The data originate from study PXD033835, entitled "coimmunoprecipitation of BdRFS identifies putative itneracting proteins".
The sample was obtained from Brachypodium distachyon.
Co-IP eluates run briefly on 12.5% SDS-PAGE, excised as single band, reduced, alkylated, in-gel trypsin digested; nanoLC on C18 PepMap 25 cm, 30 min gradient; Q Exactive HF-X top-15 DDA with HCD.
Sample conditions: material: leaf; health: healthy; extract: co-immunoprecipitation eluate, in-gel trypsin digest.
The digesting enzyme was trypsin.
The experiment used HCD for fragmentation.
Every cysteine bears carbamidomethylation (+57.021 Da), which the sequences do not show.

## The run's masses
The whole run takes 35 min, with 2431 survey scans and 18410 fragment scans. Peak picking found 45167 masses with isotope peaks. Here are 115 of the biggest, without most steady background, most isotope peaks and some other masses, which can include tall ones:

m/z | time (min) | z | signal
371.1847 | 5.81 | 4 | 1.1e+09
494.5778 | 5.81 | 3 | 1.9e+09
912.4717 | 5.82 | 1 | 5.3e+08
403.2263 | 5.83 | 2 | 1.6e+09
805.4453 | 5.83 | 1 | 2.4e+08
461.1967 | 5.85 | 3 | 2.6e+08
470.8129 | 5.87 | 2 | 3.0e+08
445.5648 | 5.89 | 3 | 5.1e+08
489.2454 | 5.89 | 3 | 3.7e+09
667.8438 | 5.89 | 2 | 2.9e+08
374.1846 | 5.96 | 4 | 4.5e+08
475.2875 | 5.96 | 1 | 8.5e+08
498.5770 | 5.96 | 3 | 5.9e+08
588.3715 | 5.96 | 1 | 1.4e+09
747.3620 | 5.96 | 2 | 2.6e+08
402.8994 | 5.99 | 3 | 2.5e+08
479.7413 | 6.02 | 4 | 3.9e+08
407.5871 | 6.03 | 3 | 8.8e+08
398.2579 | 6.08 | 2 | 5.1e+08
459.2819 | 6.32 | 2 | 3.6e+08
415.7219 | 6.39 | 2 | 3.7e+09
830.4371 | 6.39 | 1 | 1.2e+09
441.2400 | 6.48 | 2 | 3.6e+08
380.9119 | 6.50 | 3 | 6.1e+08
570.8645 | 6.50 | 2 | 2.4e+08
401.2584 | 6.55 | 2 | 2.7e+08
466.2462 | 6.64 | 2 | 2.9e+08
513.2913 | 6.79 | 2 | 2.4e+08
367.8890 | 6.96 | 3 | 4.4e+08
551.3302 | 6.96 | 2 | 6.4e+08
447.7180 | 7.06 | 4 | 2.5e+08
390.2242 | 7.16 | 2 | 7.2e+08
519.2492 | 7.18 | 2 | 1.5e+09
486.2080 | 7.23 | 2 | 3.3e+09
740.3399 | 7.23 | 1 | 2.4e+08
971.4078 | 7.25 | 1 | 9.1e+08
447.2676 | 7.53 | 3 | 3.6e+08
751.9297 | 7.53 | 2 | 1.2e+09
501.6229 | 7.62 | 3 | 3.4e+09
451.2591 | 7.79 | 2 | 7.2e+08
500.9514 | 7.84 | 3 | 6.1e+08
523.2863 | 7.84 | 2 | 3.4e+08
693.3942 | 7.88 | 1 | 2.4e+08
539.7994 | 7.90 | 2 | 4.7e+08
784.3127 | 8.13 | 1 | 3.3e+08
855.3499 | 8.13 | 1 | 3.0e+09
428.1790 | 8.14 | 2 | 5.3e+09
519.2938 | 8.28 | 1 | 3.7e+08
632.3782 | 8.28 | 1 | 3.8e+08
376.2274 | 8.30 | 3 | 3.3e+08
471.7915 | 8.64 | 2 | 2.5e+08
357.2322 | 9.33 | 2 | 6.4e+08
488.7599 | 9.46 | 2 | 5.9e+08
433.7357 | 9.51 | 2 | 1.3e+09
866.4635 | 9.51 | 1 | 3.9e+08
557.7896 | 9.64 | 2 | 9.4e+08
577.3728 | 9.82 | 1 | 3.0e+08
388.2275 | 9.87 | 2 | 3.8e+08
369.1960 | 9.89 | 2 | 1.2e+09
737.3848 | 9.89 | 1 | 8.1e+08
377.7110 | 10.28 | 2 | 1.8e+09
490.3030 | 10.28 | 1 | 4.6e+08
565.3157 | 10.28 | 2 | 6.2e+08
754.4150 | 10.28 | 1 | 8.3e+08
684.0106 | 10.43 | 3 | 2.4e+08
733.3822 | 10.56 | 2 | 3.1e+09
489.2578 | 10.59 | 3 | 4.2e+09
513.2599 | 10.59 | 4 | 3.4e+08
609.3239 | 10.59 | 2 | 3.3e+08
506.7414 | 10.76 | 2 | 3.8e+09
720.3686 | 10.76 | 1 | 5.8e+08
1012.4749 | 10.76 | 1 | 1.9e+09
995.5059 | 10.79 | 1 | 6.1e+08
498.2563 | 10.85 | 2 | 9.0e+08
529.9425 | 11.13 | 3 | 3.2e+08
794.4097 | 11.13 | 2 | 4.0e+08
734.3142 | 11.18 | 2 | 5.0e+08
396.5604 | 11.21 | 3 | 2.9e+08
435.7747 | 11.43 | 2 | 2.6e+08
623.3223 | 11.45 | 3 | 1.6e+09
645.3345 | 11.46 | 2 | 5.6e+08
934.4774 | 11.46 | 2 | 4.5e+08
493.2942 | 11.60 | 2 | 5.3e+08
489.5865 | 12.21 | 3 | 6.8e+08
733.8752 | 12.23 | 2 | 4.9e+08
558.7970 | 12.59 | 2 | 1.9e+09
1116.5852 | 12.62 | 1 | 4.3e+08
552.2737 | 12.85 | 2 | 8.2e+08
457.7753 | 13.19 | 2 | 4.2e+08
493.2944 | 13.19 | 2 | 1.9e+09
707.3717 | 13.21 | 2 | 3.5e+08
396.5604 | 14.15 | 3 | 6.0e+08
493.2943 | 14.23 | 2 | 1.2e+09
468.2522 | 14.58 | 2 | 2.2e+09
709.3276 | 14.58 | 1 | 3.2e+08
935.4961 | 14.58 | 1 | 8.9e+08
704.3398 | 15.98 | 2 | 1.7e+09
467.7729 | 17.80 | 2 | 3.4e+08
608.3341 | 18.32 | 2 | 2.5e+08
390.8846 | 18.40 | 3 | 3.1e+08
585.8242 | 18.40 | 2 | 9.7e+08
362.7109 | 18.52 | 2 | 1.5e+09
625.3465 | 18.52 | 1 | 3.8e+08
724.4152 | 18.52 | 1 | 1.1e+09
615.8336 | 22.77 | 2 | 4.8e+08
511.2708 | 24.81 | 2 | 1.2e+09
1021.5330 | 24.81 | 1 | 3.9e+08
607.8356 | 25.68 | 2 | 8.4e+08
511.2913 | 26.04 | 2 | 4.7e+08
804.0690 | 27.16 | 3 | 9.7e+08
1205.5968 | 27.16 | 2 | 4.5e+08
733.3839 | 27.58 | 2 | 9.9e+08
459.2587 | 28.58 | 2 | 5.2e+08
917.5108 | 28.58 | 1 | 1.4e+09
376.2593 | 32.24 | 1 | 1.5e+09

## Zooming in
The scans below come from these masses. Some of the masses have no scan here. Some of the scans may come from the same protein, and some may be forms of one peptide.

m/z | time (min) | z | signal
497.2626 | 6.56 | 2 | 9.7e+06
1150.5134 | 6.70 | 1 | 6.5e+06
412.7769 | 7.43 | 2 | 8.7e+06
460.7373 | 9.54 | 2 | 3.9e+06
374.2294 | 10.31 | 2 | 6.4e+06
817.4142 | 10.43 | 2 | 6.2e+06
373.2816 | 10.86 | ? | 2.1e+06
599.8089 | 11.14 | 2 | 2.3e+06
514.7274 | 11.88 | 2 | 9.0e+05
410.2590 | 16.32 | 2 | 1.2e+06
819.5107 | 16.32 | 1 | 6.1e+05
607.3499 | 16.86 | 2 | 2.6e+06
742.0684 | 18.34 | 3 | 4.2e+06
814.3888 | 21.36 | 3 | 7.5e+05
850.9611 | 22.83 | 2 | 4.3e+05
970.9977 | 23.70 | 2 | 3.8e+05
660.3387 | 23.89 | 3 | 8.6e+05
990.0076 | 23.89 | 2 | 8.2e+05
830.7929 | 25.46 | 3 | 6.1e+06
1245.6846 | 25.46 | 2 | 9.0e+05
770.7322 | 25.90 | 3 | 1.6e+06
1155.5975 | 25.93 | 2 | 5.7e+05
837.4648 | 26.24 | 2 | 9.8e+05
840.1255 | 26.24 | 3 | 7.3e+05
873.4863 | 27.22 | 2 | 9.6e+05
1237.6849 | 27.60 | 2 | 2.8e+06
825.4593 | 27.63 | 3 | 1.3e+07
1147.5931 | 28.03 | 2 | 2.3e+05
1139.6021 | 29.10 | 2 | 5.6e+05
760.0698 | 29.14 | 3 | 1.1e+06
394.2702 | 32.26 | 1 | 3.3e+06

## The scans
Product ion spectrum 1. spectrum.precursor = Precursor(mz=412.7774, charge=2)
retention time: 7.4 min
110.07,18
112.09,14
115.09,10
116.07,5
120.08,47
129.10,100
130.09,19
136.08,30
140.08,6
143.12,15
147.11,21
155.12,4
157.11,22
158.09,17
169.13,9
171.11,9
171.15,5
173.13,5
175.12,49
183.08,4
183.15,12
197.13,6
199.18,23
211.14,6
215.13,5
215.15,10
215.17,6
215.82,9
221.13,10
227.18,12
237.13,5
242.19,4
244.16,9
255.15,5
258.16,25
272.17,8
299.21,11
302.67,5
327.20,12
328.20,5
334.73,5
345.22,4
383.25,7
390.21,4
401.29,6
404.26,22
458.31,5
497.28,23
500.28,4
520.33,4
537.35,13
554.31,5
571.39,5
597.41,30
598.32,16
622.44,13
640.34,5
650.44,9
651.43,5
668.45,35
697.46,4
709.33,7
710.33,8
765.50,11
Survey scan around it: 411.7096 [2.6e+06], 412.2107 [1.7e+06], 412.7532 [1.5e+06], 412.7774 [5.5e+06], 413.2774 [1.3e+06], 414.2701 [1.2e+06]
Peptide call: RPLLGLR (near certain)
Fragment matches:
ion	m/z
y1	175.12
y3	345.22
y4	458.31
y5	571.39
y6	668.45
y6(2+)	334.73
b5	537.35
b6	650.44
y1-18	157.11
y1-17	158.09
y3-17	328.20
y6-17	651.43
b2-17	237.13
b5-17	520.33
a6	622.44
p-17(2+)	404.26
immonium R-17	112.09

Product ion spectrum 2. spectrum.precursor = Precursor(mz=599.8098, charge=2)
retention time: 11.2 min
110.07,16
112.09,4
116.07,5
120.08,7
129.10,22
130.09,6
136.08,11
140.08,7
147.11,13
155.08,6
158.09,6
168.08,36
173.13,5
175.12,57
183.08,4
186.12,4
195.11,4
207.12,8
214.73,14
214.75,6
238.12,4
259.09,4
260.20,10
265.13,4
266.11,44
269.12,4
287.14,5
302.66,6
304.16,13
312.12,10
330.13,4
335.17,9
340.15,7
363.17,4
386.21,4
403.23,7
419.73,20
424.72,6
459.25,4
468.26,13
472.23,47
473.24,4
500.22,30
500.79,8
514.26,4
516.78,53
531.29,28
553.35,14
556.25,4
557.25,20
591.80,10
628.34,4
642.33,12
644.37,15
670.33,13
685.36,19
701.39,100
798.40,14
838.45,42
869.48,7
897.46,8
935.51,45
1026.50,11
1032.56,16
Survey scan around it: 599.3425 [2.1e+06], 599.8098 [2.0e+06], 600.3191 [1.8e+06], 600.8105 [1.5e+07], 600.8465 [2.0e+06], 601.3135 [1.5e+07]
Peptide call: EEAAIGPNEIR (very likely)
Fragment matches:
ion	m/z
y1	175.12
y4	531.29
y5	628.34
y6	685.36
y8	869.48
b2	259.09
b3	330.13
y1-17	158.09
y4-17	514.26
b3-18	312.12
immonium R-17	112.09

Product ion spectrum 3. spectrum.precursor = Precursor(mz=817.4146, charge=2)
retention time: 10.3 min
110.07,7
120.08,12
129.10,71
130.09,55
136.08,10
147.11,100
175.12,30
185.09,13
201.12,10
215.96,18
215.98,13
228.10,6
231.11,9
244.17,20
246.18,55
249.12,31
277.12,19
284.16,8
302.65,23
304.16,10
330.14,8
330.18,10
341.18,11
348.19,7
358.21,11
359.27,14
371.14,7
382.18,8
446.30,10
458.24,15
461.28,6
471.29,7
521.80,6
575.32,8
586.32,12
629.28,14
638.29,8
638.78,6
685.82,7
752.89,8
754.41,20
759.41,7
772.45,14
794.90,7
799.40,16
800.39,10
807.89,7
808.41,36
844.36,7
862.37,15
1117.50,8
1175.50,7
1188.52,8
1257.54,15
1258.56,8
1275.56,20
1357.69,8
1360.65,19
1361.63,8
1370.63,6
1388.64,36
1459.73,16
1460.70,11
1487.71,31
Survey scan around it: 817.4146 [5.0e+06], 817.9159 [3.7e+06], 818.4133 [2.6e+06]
Peptide call: EFADENRPASASLVK (near certain)
Fragment matches:
ion	m/z
y1	147.11
y2	246.18
y3	359.27
y4	446.30
y8	772.45
y10(2+)	521.80
y11(2+)	586.32
y13	1357.69
y14(2+)	752.89
b2	277.12
b7	862.37
b10	1117.50
b11	1188.52
b12	1275.56
b12(2+)	638.29
b13	1388.64
b14	1487.71
y1-18	129.10
y1-17	130.09
b3-18	330.14
b7-18	844.36
b12-18	1257.54
b12-18(2+)	629.28
b13-18	1370.63
b13-18(2+)	685.82
a2	249.12
a13	1360.65
p-18(2+)	808.41
SL internal	201.12
immonium F	120.08

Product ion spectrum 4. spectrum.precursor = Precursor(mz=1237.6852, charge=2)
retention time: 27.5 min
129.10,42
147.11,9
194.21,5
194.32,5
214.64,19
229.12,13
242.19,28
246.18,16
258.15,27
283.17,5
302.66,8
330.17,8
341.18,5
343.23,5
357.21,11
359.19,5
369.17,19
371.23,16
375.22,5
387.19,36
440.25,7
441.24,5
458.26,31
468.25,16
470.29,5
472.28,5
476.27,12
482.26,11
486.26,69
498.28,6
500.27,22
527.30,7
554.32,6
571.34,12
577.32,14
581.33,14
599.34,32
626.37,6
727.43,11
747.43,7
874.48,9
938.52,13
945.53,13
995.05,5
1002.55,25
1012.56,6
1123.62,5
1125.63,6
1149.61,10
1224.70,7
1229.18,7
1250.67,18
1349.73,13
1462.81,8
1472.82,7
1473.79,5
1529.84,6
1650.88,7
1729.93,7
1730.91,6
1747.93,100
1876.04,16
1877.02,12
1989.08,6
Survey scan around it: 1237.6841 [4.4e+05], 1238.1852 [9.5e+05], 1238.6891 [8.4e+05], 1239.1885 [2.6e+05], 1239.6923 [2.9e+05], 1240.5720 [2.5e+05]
Peptide call: VETGVIKPGMIVTFGPTGLTTEVK (near certain)
Fragment matches:
ion	m/z
y1	147.11
y2	246.18
y3	375.22
y4	476.27
y5	577.32
y7	747.43
y9	945.53
y10	1002.55
y11	1149.61
y12	1250.67
y13	1349.73
y14	1462.81
y16	1650.88
y17	1747.93
y17(2+)	874.48
y18	1876.04
y18(2+)	938.52
y19(2+)	995.05
y22(2+)	1123.62
b2	229.12
b3	330.17
b4	387.19
b5	486.26
b6	599.34
b7	727.43
b10	1012.56
b11	1125.63
b12	1224.70
b14	1472.82
b15	1529.84
y1-18	129.10
y3-18	357.21
y4-18	458.26
y17-18	1729.93
y17-17	1730.91
b4-18	369.17
b5-18	468.25
b6-18	581.33
a4	359.19
a6	571.34
p-17(2+)	1229.18
IK internal	242.19
TGV internal	258.15
TGVI internal	371.23

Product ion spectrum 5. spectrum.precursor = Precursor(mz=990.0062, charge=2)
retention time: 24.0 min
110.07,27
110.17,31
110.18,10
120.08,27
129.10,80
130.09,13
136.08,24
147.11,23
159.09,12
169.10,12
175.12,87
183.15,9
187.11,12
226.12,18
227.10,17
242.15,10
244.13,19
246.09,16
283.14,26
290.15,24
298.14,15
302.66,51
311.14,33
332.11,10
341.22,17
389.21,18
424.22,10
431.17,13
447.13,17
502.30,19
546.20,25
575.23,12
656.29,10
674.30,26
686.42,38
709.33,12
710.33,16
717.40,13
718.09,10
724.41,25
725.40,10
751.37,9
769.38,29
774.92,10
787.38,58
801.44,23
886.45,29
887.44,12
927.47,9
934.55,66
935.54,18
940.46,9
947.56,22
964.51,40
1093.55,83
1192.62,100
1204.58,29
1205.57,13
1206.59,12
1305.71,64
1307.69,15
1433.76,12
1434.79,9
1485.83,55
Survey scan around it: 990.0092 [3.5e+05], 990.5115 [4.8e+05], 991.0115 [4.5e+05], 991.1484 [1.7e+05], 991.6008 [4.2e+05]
Peptide call: VSEDDKLVEYDALLVDR (near certain)
Fragment matches:
ion	m/z
y1	175.12
y2	290.15
y3	389.21
y4	502.30
y6	686.42
y7	801.44
y8	964.51
y9	1093.55
y10	1192.62
y11	1305.71
y12(2+)	717.40
y13(2+)	774.92
y16(2+)	940.46
b2	187.11
b4	431.17
b5	546.20
b6	674.30
b7	787.38
b8	886.45
b2-18	169.10
b3-18	298.14
b6-18	656.29
b7-18	769.38
DK internal	244.13
SED internal	332.11
SEDD internal	447.13
immonium Y	136.08

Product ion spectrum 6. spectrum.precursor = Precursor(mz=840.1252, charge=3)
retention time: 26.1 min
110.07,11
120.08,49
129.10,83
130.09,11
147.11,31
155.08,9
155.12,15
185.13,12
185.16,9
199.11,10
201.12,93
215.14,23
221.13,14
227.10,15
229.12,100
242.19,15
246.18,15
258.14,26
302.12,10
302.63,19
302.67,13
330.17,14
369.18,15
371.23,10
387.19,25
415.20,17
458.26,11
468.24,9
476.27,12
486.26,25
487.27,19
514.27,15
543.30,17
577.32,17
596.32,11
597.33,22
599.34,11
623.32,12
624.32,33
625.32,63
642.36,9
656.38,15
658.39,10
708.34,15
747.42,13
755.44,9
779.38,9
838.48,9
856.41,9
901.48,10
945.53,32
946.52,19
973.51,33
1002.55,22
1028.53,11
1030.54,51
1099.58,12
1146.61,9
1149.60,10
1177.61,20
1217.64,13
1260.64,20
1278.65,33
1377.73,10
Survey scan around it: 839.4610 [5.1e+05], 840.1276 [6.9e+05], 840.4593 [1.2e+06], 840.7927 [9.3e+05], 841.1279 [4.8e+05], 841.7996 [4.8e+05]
Relative to scan 4, this peptide measures about 44.00 Da heavier. Recurring here: that scan's b4, b5, b6, y1, y2, y4, y5 and y7.
Peptide call: VETGVIKPGM(ox)IVTFGPT(fo)GLTTEVK (very likely)
Fragment matches:
ion	m/z
y1	147.11
y2	246.18
y4	476.27
y5	577.32
y7	747.42
y9	973.51
y9(2+)	487.27
y10	1030.54
y11	1177.61
y12	1278.65
y13	1377.73
b2	229.12
b3	330.17
b4	387.19
b5	486.26
b6	599.34
b10	1028.53
y1-18	129.10
y1-17	130.09
y4-18	458.26
y12-18	1260.64
b4-18	369.18
b5-18	468.24
a2	201.12
PG internal	155.08
PT(fo)-28 internal	199.11
LT internal	215.14
PT(fo) internal	227.10
IK internal	242.19
TGV internal	258.14
PGM(ox) internal	302.12
TGVI internal	371.23
PGM(ox)I internal	415.20
PGM(ox)IV internal	514.27
immonium F	120.08

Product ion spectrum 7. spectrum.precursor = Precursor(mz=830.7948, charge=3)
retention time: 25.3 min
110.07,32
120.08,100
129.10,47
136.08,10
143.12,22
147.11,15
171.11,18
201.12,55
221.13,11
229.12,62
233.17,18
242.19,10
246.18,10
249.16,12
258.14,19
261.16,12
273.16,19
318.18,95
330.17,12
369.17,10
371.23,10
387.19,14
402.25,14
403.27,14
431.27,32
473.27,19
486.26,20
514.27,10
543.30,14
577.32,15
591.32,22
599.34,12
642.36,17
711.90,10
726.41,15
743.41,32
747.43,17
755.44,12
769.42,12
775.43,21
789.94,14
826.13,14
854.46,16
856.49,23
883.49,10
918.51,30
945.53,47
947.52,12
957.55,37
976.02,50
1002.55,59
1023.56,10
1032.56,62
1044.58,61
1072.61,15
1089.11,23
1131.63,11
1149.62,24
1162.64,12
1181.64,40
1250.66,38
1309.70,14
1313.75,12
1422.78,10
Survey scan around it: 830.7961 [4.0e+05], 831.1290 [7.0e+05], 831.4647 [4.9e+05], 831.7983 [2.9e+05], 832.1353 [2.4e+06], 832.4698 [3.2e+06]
Against scan 4, this peptide measures about 16.01 Da heavier. Recurring here: scan 4's y1, y2, y5, y7, y9, y10, y11 and y12. Shifted by that mass, divided by the ion's charge: scan 4's y22(2+) to 1131.63.
Peptide call: VETGVIKPGM(ox)IVTFGPTGLTTEVK (near certain)
Fragment matches:
ion	m/z
y1	147.11
y2	246.18
y5	577.32
y7	747.43
y9	945.53
y9(2+)	473.27
y10	1002.55
y11	1149.62
y12	1250.66
y22(2+)	1131.63
b2	229.12
b3	330.17
b4	387.19
b5	486.26
b6	599.34
y1-18	129.10
b4-18	369.17
a2	201.12
TGV internal	258.14
TGVI internal	371.23
PGM(ox)IV internal	514.27
immonium F	120.08

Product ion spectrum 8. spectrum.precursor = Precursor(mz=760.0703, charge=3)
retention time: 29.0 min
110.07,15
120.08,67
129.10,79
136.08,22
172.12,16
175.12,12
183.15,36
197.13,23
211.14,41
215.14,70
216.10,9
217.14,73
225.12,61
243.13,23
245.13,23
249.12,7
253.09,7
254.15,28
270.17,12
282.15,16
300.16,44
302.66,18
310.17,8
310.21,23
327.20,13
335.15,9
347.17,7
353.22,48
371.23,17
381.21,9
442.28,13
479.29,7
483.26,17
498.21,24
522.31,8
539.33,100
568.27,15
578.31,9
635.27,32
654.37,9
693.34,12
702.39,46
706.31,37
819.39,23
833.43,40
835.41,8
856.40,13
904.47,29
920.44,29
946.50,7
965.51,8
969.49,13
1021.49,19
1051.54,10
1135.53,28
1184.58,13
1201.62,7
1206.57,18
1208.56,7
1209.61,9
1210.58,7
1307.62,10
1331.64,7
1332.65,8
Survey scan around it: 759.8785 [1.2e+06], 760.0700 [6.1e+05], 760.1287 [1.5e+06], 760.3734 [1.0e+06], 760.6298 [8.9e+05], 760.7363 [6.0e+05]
Peptide call: MIPTKPMVVETFAMYPPLGR (very likely)
Fragment matches:
ion	m/z
y1	175.12
y4	442.28
y5	539.33
y5(2+)	270.17
y6	702.39
y7	833.43
y8	904.47
y9	1051.54
b2	245.13
y5-17	522.31
a2	217.14
PTK internal	327.20
immonium F	120.08
immonium Y	136.08
Likely also present: ELGVPIVMHDYLTGGFTANTTLAHYCR (4+, m/z 759.88): b2 243.13, b3 300.16, y2 335.15, y3 498.21, y4 635.27, y5 706.31, y6 819.39, y7 920.44, y8 1021.49, y9 1135.53, y10 1206.57, y11 1307.62

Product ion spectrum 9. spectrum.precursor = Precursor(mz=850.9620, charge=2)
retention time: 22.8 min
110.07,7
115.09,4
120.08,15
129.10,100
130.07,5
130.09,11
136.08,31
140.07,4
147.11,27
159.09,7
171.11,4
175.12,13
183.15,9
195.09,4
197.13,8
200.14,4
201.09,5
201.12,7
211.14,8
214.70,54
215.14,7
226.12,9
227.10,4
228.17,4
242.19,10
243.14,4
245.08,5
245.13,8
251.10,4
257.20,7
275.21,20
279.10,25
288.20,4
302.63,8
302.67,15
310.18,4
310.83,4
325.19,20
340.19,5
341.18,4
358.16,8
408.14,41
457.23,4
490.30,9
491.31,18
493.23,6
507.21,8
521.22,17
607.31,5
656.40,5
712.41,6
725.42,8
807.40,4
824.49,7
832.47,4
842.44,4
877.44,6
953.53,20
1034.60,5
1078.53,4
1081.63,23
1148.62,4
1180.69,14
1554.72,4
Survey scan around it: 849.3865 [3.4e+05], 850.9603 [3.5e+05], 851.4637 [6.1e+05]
Peptide call: YDEIVKEVSSYLKK (near certain)
Fragment matches:
ion	m/z
y1	147.11
y2	275.21
y6	725.42
y7	824.49
y8	953.53
y9	1081.63
y10	1180.69
b2	279.10
b3	408.14
b4	521.22
b7	877.44
y1-18	129.10
y1-17	130.09
y2-18	257.20
a2	251.10
a4	493.23
p-17(2+)	842.44
DEI internal	358.16
DEIV internal	457.23
immonium Y	136.08

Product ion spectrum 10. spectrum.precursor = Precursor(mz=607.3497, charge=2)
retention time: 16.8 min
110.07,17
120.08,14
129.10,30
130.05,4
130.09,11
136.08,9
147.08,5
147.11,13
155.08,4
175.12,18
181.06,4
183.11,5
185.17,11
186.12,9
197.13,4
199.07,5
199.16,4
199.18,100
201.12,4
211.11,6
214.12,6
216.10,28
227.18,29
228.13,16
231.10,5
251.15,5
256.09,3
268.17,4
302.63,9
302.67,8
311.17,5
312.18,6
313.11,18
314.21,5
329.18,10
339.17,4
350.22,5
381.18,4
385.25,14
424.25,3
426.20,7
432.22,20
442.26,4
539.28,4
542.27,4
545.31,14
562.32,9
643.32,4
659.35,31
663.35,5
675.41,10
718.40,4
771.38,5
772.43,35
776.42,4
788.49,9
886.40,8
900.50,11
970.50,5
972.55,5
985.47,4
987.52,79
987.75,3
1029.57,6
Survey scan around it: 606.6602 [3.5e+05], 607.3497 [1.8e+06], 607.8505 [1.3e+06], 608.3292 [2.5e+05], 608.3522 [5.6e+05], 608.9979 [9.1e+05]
Peptide call: LISQLNIREQ (near certain)
Fragment matches:
ion	m/z
y1	147.08
y3	432.22
y4	545.31
y5	659.35
y6	772.43
y7	900.50
y8	987.52
b2	227.18
b3	314.21
b4	442.26
y1-17	130.05
y8-17	970.50
b4-18	424.25
a2	199.18
IS-18 internal	183.11
IS internal	201.12
SQ internal	216.10
LN internal	228.13
ISQ-18 internal	311.17
ISQ internal	329.18

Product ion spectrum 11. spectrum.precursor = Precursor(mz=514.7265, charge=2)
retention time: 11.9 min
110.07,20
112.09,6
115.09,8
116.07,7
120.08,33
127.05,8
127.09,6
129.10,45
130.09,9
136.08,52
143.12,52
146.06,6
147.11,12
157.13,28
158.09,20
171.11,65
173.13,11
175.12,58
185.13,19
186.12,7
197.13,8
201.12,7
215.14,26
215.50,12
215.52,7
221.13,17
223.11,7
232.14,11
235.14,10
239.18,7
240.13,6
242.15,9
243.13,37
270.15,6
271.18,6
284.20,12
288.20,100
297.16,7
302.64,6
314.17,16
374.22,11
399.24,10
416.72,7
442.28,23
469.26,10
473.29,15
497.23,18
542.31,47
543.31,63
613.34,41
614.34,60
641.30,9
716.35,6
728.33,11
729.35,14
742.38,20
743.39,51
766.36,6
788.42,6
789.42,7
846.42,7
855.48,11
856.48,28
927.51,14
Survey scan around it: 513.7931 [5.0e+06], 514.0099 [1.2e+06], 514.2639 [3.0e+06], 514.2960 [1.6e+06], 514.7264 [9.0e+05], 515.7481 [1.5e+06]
Peptide call: GDQSGDFFR (likely)
Fragment matches:
ion	m/z
y1	175.12
y3	469.26
y5	641.30
y6	728.33
y1-17	158.09
immonium R-17	112.09
immonium F	120.08

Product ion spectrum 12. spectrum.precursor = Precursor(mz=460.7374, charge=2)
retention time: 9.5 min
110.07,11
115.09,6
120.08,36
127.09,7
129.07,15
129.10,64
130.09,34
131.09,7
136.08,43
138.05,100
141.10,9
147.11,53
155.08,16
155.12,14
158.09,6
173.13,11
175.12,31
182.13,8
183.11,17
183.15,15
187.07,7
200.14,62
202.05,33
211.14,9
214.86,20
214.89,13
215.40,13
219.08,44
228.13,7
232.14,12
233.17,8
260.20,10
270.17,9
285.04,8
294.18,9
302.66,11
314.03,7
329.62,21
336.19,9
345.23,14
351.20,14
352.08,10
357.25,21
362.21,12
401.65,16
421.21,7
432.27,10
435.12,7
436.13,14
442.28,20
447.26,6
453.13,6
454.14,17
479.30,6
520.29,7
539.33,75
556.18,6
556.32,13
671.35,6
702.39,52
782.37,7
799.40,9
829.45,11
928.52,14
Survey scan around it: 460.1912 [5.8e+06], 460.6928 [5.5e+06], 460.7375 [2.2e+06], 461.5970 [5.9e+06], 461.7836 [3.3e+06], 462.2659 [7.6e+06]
Compared with scan 8, the neutral mass is about 1357.73 Da lighter. Shared peaks include scan 8's y1, y4, y5, y5(2+) and y6.
Peptide call: AM(ox)YPPLGR (near certain)
Fragment matches:
ion	m/z
y1	175.12
y2	232.14
y3	345.23
y4	442.28
y5	539.33
y5(2+)	270.17
y6	702.39
b2	219.08
y1-17	158.09
b2-64	155.08
immonium Y	136.08

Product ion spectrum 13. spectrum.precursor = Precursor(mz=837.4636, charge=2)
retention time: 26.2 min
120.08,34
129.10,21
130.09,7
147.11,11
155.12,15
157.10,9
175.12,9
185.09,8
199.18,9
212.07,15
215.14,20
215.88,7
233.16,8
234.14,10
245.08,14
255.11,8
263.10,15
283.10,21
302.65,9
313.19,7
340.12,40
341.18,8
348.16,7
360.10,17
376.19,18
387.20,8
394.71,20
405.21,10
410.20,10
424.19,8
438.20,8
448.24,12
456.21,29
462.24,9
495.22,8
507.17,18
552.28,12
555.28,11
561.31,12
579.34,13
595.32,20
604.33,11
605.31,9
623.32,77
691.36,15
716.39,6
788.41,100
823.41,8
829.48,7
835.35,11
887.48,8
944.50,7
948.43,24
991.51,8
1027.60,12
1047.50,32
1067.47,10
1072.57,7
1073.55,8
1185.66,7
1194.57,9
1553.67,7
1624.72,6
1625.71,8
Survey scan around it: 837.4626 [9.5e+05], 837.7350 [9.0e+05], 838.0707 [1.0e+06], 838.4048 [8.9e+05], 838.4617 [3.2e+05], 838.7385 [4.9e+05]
Peptide call: FLDILQDLHGPHLR (very likely)
Fragment matches:
ion	m/z
y1	175.12
y5	579.34
y6	716.39
y7	829.48
y8	944.50
y9	1072.57
y10	1185.66
b3	376.19
a2	233.16
immonium F	120.08

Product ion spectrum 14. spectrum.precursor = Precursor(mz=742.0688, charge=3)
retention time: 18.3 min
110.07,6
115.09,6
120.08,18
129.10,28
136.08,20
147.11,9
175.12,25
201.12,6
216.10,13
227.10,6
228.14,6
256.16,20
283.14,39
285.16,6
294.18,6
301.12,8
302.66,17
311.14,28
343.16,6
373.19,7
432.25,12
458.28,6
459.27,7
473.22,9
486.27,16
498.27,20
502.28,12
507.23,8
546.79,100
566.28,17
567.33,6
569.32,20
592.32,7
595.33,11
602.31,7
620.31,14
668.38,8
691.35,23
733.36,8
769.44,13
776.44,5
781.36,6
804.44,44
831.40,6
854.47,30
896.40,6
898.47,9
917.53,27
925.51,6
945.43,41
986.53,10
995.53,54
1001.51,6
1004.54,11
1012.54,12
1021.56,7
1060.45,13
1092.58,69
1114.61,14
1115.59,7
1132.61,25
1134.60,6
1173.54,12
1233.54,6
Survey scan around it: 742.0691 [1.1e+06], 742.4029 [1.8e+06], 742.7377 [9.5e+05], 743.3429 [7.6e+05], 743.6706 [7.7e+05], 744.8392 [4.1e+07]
Peptide call: GGGPTHLAILSQPPETVHGSLR (near certain)
Fragment matches:
ion	m/z
y1	175.12
y4	432.25
y5	569.32
y5(2+)	285.16
y6	668.38
y8	898.47
y9	995.53
y9(2+)	498.27
y10	1092.58
y10(2+)	546.79
b6	507.23
b7	620.31
b8	691.35
b9	804.44
b10	917.53
b10(2+)	459.27
b12	1132.61
b12-18	1114.61
b12-17	1115.59
a7	592.32
a9	776.44
LS internal	201.12
SQ internal	216.10
PE internal	227.10
immonium H	110.07

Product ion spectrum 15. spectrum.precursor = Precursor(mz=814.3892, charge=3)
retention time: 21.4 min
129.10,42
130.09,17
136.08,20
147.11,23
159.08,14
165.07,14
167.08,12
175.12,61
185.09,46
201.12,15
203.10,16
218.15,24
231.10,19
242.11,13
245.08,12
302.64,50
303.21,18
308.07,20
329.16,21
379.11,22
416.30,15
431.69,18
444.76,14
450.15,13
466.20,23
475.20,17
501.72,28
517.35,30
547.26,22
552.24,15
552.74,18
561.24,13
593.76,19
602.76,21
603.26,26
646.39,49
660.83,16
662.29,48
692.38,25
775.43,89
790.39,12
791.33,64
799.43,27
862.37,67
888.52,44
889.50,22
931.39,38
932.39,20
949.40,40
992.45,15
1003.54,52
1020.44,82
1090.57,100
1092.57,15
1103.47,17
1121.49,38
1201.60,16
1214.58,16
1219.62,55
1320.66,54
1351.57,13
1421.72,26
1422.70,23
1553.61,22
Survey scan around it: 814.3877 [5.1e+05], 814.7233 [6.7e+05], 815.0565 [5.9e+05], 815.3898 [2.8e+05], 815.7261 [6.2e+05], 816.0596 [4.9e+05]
Peptide call: RGDFADEASATTESDIEETLKR (near certain)
Fragment matches:
ion	m/z
y1	175.12
y2	303.21
y3	416.30
y4	517.35
y5	646.39
y6	775.43
y7	888.52
y7(2+)	444.76
y8	1003.54
y9	1090.57
y10	1219.62
y11	1320.66
y11(2+)	660.83
y12	1421.72
b3	329.16
b5	547.26
b6	662.29
b7	791.33
b8	862.37
b8(2+)	431.69
b9	949.40
b9(2+)	475.20
b10	1020.44
b11	1121.49
b11(2+)	561.24
b13	1351.57
y10-18	1201.60
b9-18	931.39
b9-18(2+)	466.20
b10-18(2+)	501.72
b11-18	1103.47
b11-18(2+)	552.24
b12-18(2+)	602.76
b12-17(2+)	603.26
a10	992.45
AS internal	159.08
TT-18 internal	185.09
TT internal	203.10
TE internal	231.10
DE internal	245.08
b11-18(2+) isotope	552.74

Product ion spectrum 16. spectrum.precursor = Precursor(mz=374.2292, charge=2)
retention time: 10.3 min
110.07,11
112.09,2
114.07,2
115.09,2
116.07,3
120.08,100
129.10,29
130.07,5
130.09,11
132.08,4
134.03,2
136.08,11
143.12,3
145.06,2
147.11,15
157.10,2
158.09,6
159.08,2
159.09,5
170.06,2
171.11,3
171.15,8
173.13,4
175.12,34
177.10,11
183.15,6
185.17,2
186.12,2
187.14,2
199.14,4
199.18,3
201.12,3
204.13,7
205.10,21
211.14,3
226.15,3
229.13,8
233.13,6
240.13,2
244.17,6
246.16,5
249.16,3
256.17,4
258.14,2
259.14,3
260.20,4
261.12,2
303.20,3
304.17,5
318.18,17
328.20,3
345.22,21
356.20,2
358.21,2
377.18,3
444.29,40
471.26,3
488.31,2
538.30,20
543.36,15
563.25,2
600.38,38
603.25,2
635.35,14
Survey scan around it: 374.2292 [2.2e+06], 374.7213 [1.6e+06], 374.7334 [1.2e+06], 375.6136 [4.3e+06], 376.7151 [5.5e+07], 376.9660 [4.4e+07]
Peptide call: FGVVVAR (near certain)
Fragment matches:
ion	m/z
y1	175.12
y2	246.16
y3	345.22
y4	444.29
y5	543.36
y6	600.38
b2	205.10
b3	304.17
y1-17	158.09
y2-17	229.13
y3-17	328.20
a2	177.10
GV-28 internal	129.10
VA-28 internal	143.12
GV internal	157.10
VA internal	171.11
VV-28 internal	171.15
VV internal	199.14
GVV internal	256.17
immonium R-17	112.09
immonium F	120.08

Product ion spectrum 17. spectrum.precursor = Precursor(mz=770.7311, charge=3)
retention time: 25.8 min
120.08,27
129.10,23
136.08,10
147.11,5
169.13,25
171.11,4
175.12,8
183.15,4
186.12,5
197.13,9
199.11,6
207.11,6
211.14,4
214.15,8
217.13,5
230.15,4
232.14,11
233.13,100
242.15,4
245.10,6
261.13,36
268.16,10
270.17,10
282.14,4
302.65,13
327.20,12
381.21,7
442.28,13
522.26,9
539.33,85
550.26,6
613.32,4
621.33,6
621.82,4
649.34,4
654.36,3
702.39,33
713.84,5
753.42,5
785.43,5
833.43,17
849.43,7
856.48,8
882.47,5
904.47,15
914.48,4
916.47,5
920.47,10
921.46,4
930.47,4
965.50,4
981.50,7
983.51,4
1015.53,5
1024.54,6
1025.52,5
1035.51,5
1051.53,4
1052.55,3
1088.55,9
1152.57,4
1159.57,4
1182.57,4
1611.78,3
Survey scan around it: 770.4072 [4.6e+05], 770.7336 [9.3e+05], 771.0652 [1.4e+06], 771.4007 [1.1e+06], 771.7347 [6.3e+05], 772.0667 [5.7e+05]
Compared with scan 8, the neutral mass is about 31.98 Da heavier. Shared peaks include scan 8's y1, y4, y5, y5(2+), y6, y7, y8 and y9.
Peptide call: M(ox)IPTKPM(ox)VVETFAMYPPLGR (near certain)
Fragment matches:
ion	m/z
y1	175.12
y2	232.14
y4	442.28
y5	539.33
y5(2+)	270.17
y6	702.39
y7	833.43
y8	904.47
y9	1051.53
y18(2+)	1025.52
b2	261.13
b8	930.47
b2-64	197.13
b11-17(2+)	621.82
a2	233.13
LG internal	171.11
IP-28 internal	183.15
PT internal	199.11
IP internal	211.14
TK internal	230.15
PM(ox) internal	245.10
PLG internal	268.16
PTK internal	327.20
immonium F	120.08
immonium Y	136.08

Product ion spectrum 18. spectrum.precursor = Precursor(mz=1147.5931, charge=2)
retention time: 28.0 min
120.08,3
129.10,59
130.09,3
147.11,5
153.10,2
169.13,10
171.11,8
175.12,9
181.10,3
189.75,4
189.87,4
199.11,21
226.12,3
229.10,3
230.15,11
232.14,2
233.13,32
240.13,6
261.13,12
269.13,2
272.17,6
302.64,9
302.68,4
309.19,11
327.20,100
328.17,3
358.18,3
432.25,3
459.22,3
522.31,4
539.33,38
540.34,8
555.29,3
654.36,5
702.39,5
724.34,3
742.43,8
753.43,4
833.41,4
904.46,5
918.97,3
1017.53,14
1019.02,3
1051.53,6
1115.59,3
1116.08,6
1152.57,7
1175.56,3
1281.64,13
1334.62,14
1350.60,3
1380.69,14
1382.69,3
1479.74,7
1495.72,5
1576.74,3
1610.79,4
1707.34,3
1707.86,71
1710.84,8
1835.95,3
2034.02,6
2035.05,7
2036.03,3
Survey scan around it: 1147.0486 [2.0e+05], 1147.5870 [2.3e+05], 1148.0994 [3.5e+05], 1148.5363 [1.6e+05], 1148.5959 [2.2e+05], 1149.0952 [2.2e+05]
Relative to scan 17, this peptide measures about 16.00 Da lighter. Recurring here: scan 17's b2, y1, y2, y5, y6, y8 and y9. Moved by the same mass, divided by the ion's charge: that scan's y18(2+) to 1017.53.
Peptide call: M(ox)IPTKPMVVETFAMYPPLGR (near certain)
Fragment matches:
ion	m/z
y1	175.12
y2	232.14
y5	539.33
y6	702.39
y8	904.46
y9	1051.53
y10	1152.57
y11	1281.64
y12	1380.69
y14	1610.79
y15	1707.86
y16	1835.95
y18	2034.02
y18(2+)	1017.53
b2	261.13
b3	358.18
b4	459.22
y5-17	522.31
a2	233.13
p-64(2+)	1115.59
PTK-18 internal	309.19
PTK internal	327.20
PMV internal	328.17
PTKPM internal	555.29
PTKPMV internal	654.36
immonium F	120.08

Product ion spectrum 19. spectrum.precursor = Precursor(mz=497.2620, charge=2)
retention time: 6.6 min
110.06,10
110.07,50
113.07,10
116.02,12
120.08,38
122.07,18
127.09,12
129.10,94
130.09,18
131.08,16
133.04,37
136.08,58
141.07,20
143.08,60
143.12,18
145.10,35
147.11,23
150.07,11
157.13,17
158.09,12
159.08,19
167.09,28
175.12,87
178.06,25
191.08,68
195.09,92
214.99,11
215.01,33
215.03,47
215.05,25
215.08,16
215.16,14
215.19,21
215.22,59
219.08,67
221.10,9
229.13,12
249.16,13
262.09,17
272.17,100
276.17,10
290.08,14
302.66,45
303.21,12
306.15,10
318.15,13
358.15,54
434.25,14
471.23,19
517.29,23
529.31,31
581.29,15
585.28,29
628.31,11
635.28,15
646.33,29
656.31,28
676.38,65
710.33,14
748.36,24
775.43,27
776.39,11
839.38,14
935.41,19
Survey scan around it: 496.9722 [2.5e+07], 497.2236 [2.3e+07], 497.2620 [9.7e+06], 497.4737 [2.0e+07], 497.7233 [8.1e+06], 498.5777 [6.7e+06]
Peptide call: SMVFKEPR (likely)
Fragment matches:
ion	m/z
y1	175.12
y2	272.17
y4	529.31
y5	676.38
b2	219.08
b3	318.15
y1-17	158.09
a2	191.08
immonium F	120.08

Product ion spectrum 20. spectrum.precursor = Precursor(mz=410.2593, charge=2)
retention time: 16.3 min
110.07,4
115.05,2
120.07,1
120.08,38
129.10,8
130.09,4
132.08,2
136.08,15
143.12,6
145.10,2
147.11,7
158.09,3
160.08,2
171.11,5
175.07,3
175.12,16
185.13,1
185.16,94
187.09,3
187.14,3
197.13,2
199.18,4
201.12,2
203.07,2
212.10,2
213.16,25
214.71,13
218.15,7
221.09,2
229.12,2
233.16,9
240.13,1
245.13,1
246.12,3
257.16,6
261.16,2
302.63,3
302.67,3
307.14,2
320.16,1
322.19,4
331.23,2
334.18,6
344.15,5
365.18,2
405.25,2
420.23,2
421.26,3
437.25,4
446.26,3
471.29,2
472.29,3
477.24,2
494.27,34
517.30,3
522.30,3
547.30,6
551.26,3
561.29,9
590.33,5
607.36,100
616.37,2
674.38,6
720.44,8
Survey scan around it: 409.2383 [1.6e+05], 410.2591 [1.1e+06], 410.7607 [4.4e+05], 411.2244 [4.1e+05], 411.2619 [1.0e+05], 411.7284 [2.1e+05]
Peptide call: VILGYVR (very likely)
Fragment matches:
ion	m/z
y1	175.12
y3	437.25
y4	494.27
y5	607.36
y6	720.44
b2	213.16
y1-17	158.09
y2-17	257.16
y3-17	420.23
y4-17	477.24
y5-17	590.33
a2	185.16
LG-28 internal	143.12
LG internal	171.11
GY internal	221.09
GYV internal	320.16
LGY internal	334.18
immonium Y	136.08

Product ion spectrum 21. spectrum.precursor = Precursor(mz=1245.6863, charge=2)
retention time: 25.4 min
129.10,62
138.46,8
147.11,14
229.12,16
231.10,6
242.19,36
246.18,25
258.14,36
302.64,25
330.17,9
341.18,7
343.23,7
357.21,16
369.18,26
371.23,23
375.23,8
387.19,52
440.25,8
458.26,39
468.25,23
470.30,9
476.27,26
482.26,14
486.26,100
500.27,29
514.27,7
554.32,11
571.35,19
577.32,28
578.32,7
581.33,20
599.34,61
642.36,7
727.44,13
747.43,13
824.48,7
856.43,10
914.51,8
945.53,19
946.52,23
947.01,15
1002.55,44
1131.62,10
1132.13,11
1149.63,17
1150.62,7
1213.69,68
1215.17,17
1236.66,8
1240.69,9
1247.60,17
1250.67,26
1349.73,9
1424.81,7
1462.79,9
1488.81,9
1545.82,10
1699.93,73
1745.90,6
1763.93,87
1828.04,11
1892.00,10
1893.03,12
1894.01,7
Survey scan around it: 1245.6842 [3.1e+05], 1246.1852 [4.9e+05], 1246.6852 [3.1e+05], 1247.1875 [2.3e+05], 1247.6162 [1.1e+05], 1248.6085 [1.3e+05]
Same neutral mass as scan 7, at another charge and at about the same time. Recurring here: that scan's y2, y5, y7, y9, y10, y11, y12 and y22(2+).
Peptide call: VETGVIKPGM(ox)IVTFGPTGLTTEVK (near certain)
Fragment matches:
ion	m/z
y1	147.11
y2	246.18
y3	375.23
y4	476.27
y5	577.32
y7	747.43
y9	945.53
y10	1002.55
y11	1149.63
y12	1250.67
y13	1349.73
y14	1462.79
y17	1763.93
y18	1892.00
y18(2+)	946.52
y22(2+)	1131.62
b2	229.12
b3	330.17
b4	387.19
b5	486.26
b6	599.34
b7	727.44
b8	824.48
b12	1240.69
b14	1488.81
b15	1545.82
y1-18	129.10
y3-18	357.21
y4-18	458.26
y17-64	1699.93
y17-18	1745.90
b4-18	369.18
b5-18	468.25
b6-18	581.33
b14-64	1424.81
a6	571.35
p-64(2+)	1213.69
p-18(2+)	1236.66
ET internal	231.10
IK internal	242.19
TGV internal	258.14
TGVI internal	371.23
PGM(ox)IV internal	514.27

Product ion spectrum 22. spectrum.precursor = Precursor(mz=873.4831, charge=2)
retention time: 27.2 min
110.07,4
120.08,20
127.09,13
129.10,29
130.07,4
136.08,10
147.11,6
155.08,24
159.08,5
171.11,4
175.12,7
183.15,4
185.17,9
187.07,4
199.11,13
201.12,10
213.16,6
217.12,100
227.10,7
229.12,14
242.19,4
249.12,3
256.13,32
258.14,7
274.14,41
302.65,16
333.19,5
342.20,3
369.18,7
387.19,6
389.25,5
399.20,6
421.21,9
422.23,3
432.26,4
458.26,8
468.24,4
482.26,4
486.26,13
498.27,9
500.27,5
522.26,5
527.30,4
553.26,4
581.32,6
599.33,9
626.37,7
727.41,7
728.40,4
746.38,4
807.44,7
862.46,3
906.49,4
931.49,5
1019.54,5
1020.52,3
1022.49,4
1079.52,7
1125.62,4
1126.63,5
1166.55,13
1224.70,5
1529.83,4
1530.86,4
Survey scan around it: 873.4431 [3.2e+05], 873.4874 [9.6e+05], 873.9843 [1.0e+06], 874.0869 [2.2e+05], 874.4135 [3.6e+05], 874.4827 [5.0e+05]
Compared with scan 4, this peptide measures about 728.40 Da lighter. Recurring here: that scan's b2, b4, b5, b6, b11, b12 and b15. Moved by the same mass: that scan's y9 to 217.12 (y2 here), y10 to 274.14 (y3 here), y11 to 421.21 (y4 here), y12 to 522.26 (y5 here).
Peptide call: VETGVIKPGMIVTFGPT (near certain)
Fragment matches:
ion	m/z
y2	217.12
y3	274.14
y4	421.21
y5	522.26
b2	229.12
b4	387.19
b5	486.26
b6	599.33
b11	1125.62
b12	1224.70
b15	1529.83
y2-18	199.11
y3-18	256.13
b4-18	369.18
b5-18	468.24
b6-18	581.32
b9-18(2+)	432.26
b14-17(2+)	728.40
a2	201.12
a5	458.26
PG-28 internal	127.09
PG internal	155.08
TG internal	159.08
VI-28 internal	185.17
VI internal	213.16
IK internal	242.19
TF internal	249.12
TGV internal	258.14
PGMI internal	399.20
PGMIV internal	498.27
immonium F	120.08
b11 isotope	1126.63

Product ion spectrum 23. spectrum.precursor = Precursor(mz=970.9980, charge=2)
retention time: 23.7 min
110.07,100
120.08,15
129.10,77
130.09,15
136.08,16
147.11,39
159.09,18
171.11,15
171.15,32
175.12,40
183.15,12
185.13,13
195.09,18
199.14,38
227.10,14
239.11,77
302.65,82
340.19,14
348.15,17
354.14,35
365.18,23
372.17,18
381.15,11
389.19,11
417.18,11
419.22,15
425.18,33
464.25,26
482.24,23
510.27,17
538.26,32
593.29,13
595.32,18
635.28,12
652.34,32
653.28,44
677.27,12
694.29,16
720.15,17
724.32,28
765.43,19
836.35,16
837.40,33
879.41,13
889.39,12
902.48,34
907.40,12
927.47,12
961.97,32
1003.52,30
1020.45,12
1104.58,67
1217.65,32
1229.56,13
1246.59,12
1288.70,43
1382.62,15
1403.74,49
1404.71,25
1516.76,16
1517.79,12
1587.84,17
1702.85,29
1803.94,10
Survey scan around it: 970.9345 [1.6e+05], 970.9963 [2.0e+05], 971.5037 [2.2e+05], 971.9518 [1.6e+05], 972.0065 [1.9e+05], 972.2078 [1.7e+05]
Peptide call: HTDALDAITTHLGIGSYR (near certain)
Fragment matches:
ion	m/z
y1	175.12
y4	482.24
y5	595.32
y6	652.34
y7	765.43
y8	902.48
y9	1003.52
y10	1104.58
y11	1217.65
y12	1288.70
y13	1403.74
y15	1587.84
y16	1702.85
y17	1803.94
b2	239.11
b3	354.14
b4	425.18
b5	538.26
b6	653.28
b7	724.32
b8	837.40
b15	1516.76
b6-18	635.28
p-18(2+)	961.97
LG internal	171.11
AL internal	185.13
immonium H	110.07
immonium Y	136.08

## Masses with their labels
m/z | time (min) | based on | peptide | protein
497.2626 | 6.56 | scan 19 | SMVFKEPR (uncertain) | phosphoenolpyruvate carboxylase (A0A0Q3JKL5), if the peptide is right
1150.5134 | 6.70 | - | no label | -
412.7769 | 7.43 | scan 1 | RPLLGLR | phosphoenolpyruvate carboxylase (A0A0Q3JKL5)
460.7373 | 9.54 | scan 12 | AM(ox)YPPLGR | Elongation factor 1-alpha (I1GMP2)
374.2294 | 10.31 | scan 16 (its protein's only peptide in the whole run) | FGVVVAR | 6,7-dimethyl-8-ribityllumazine synthase (A0A0Q3JP47) (rests on one peptide)
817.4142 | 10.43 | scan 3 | EFADENRPASASLVK | phosphoenolpyruvate carboxylase (A0A0Q3JKL5)
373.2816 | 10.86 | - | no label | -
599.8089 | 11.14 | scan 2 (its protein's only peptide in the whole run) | EEAAIGPNEIR | DNA/RNA-binding protein Alba-like domain-containing protein (I1IXR2) (rests on one peptide)
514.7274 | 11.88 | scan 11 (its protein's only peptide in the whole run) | GDQSGDFFR (uncertain) | Protein transport protein Sec24-like CEF (A0A0Q3EGH3), if the peptide is right (rests on one peptide)
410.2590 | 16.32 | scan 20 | VILGYVR | phosphoenolpyruvate carboxylase (A0A0Q3JKL5)
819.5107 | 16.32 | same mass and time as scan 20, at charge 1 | VILGYVR | phosphoenolpyruvate carboxylase (A0A0Q3JKL5)
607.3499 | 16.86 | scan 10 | LISQLNIREQ | rps15-A
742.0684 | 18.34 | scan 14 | GGGPTHLAILSQPPETVHGSLR | phosphoenolpyruvate carboxylase (A0A0Q3JKL5)
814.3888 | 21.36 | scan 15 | RGDFADEASATTESDIEETLKR | phosphoenolpyruvate carboxylase (A0A0Q3JKL5)
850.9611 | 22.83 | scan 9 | YDEIVKEVSSYLKK | Elongation factor 1-alpha (I1GMP2)
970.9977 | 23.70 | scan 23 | HTDALDAITTHLGIGSYR | phosphoenolpyruvate carboxylase (A0A0Q3JKL5)
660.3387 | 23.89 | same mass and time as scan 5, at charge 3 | VSEDDKLVEYDALLVDR | phosphoenolpyruvate carboxylase (A0A0Q3JKL5)
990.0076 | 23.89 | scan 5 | VSEDDKLVEYDALLVDR | phosphoenolpyruvate carboxylase (A0A0Q3JKL5)
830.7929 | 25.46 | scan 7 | VETGVIKPGM(ox)IVTFGPTGLTTEVK | Elongation factor 1-alpha (I1GMP2)
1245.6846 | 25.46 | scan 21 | VETGVIKPGM(ox)IVTFGPTGLTTEVK | Elongation factor 1-alpha (I1GMP2)
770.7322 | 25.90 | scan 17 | M(ox)IPTKPM(ox)VVETFAMYPPLGR | Elongation factor 1-alpha (I1GMP2)
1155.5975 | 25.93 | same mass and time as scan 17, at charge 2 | M(ox)IPTKPM(ox)VVETFAMYPPLGR | Elongation factor 1-alpha (I1GMP2)
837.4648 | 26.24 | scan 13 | FLDILQDLHGPHLR | phosphoenolpyruvate carboxylase (A0A0Q3JKL5)
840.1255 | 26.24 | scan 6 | VETGVIKPGM(ox)IVTFGPT(fo)GLTTEVK | Elongation factor 1-alpha (I1GMP2)
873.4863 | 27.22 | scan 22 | VETGVIKPGMIVTFGPT | Elongation factor 1-alpha (I1GMP2)
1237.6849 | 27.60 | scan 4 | VETGVIKPGMIVTFGPTGLTTEVK | Elongation factor 1-alpha (I1GMP2)
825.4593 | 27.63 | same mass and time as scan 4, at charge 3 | VETGVIKPGMIVTFGPTGLTTEVK | Elongation factor 1-alpha (I1GMP2)
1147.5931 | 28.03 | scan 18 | M(ox)IPTKPMVVETFAMYPPLGR | Elongation factor 1-alpha (I1GMP2)
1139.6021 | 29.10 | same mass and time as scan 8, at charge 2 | MIPTKPMVVETFAMYPPLGR | Elongation factor 1-alpha (I1GMP2)
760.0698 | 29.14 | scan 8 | MIPTKPMVVETFAMYPPLGR | Elongation factor 1-alpha (I1GMP2)
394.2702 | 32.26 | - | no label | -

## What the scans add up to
- Scans 1, 3, 5, 13, 14, 15, 20 and 23: 8 peptides of phosphoenolpyruvate carboxylase (LOC100836533, A0A0Q3JKL5). These scans cover residues 27-57, 127-148, 371-377, 491-508, 527-533, 680-701 and 960-974 of its 1004 residues. Scan 19 may belong here too.
- Scans 4, 6, 7, 8, 9, 12, 17, 18, 21 and 22: 5 peptides of Elongation factor 1-alpha (LOC104581282, I1GMP2). These scans cover residues 167-180, 255-278 and 392-411 of its 447 residues.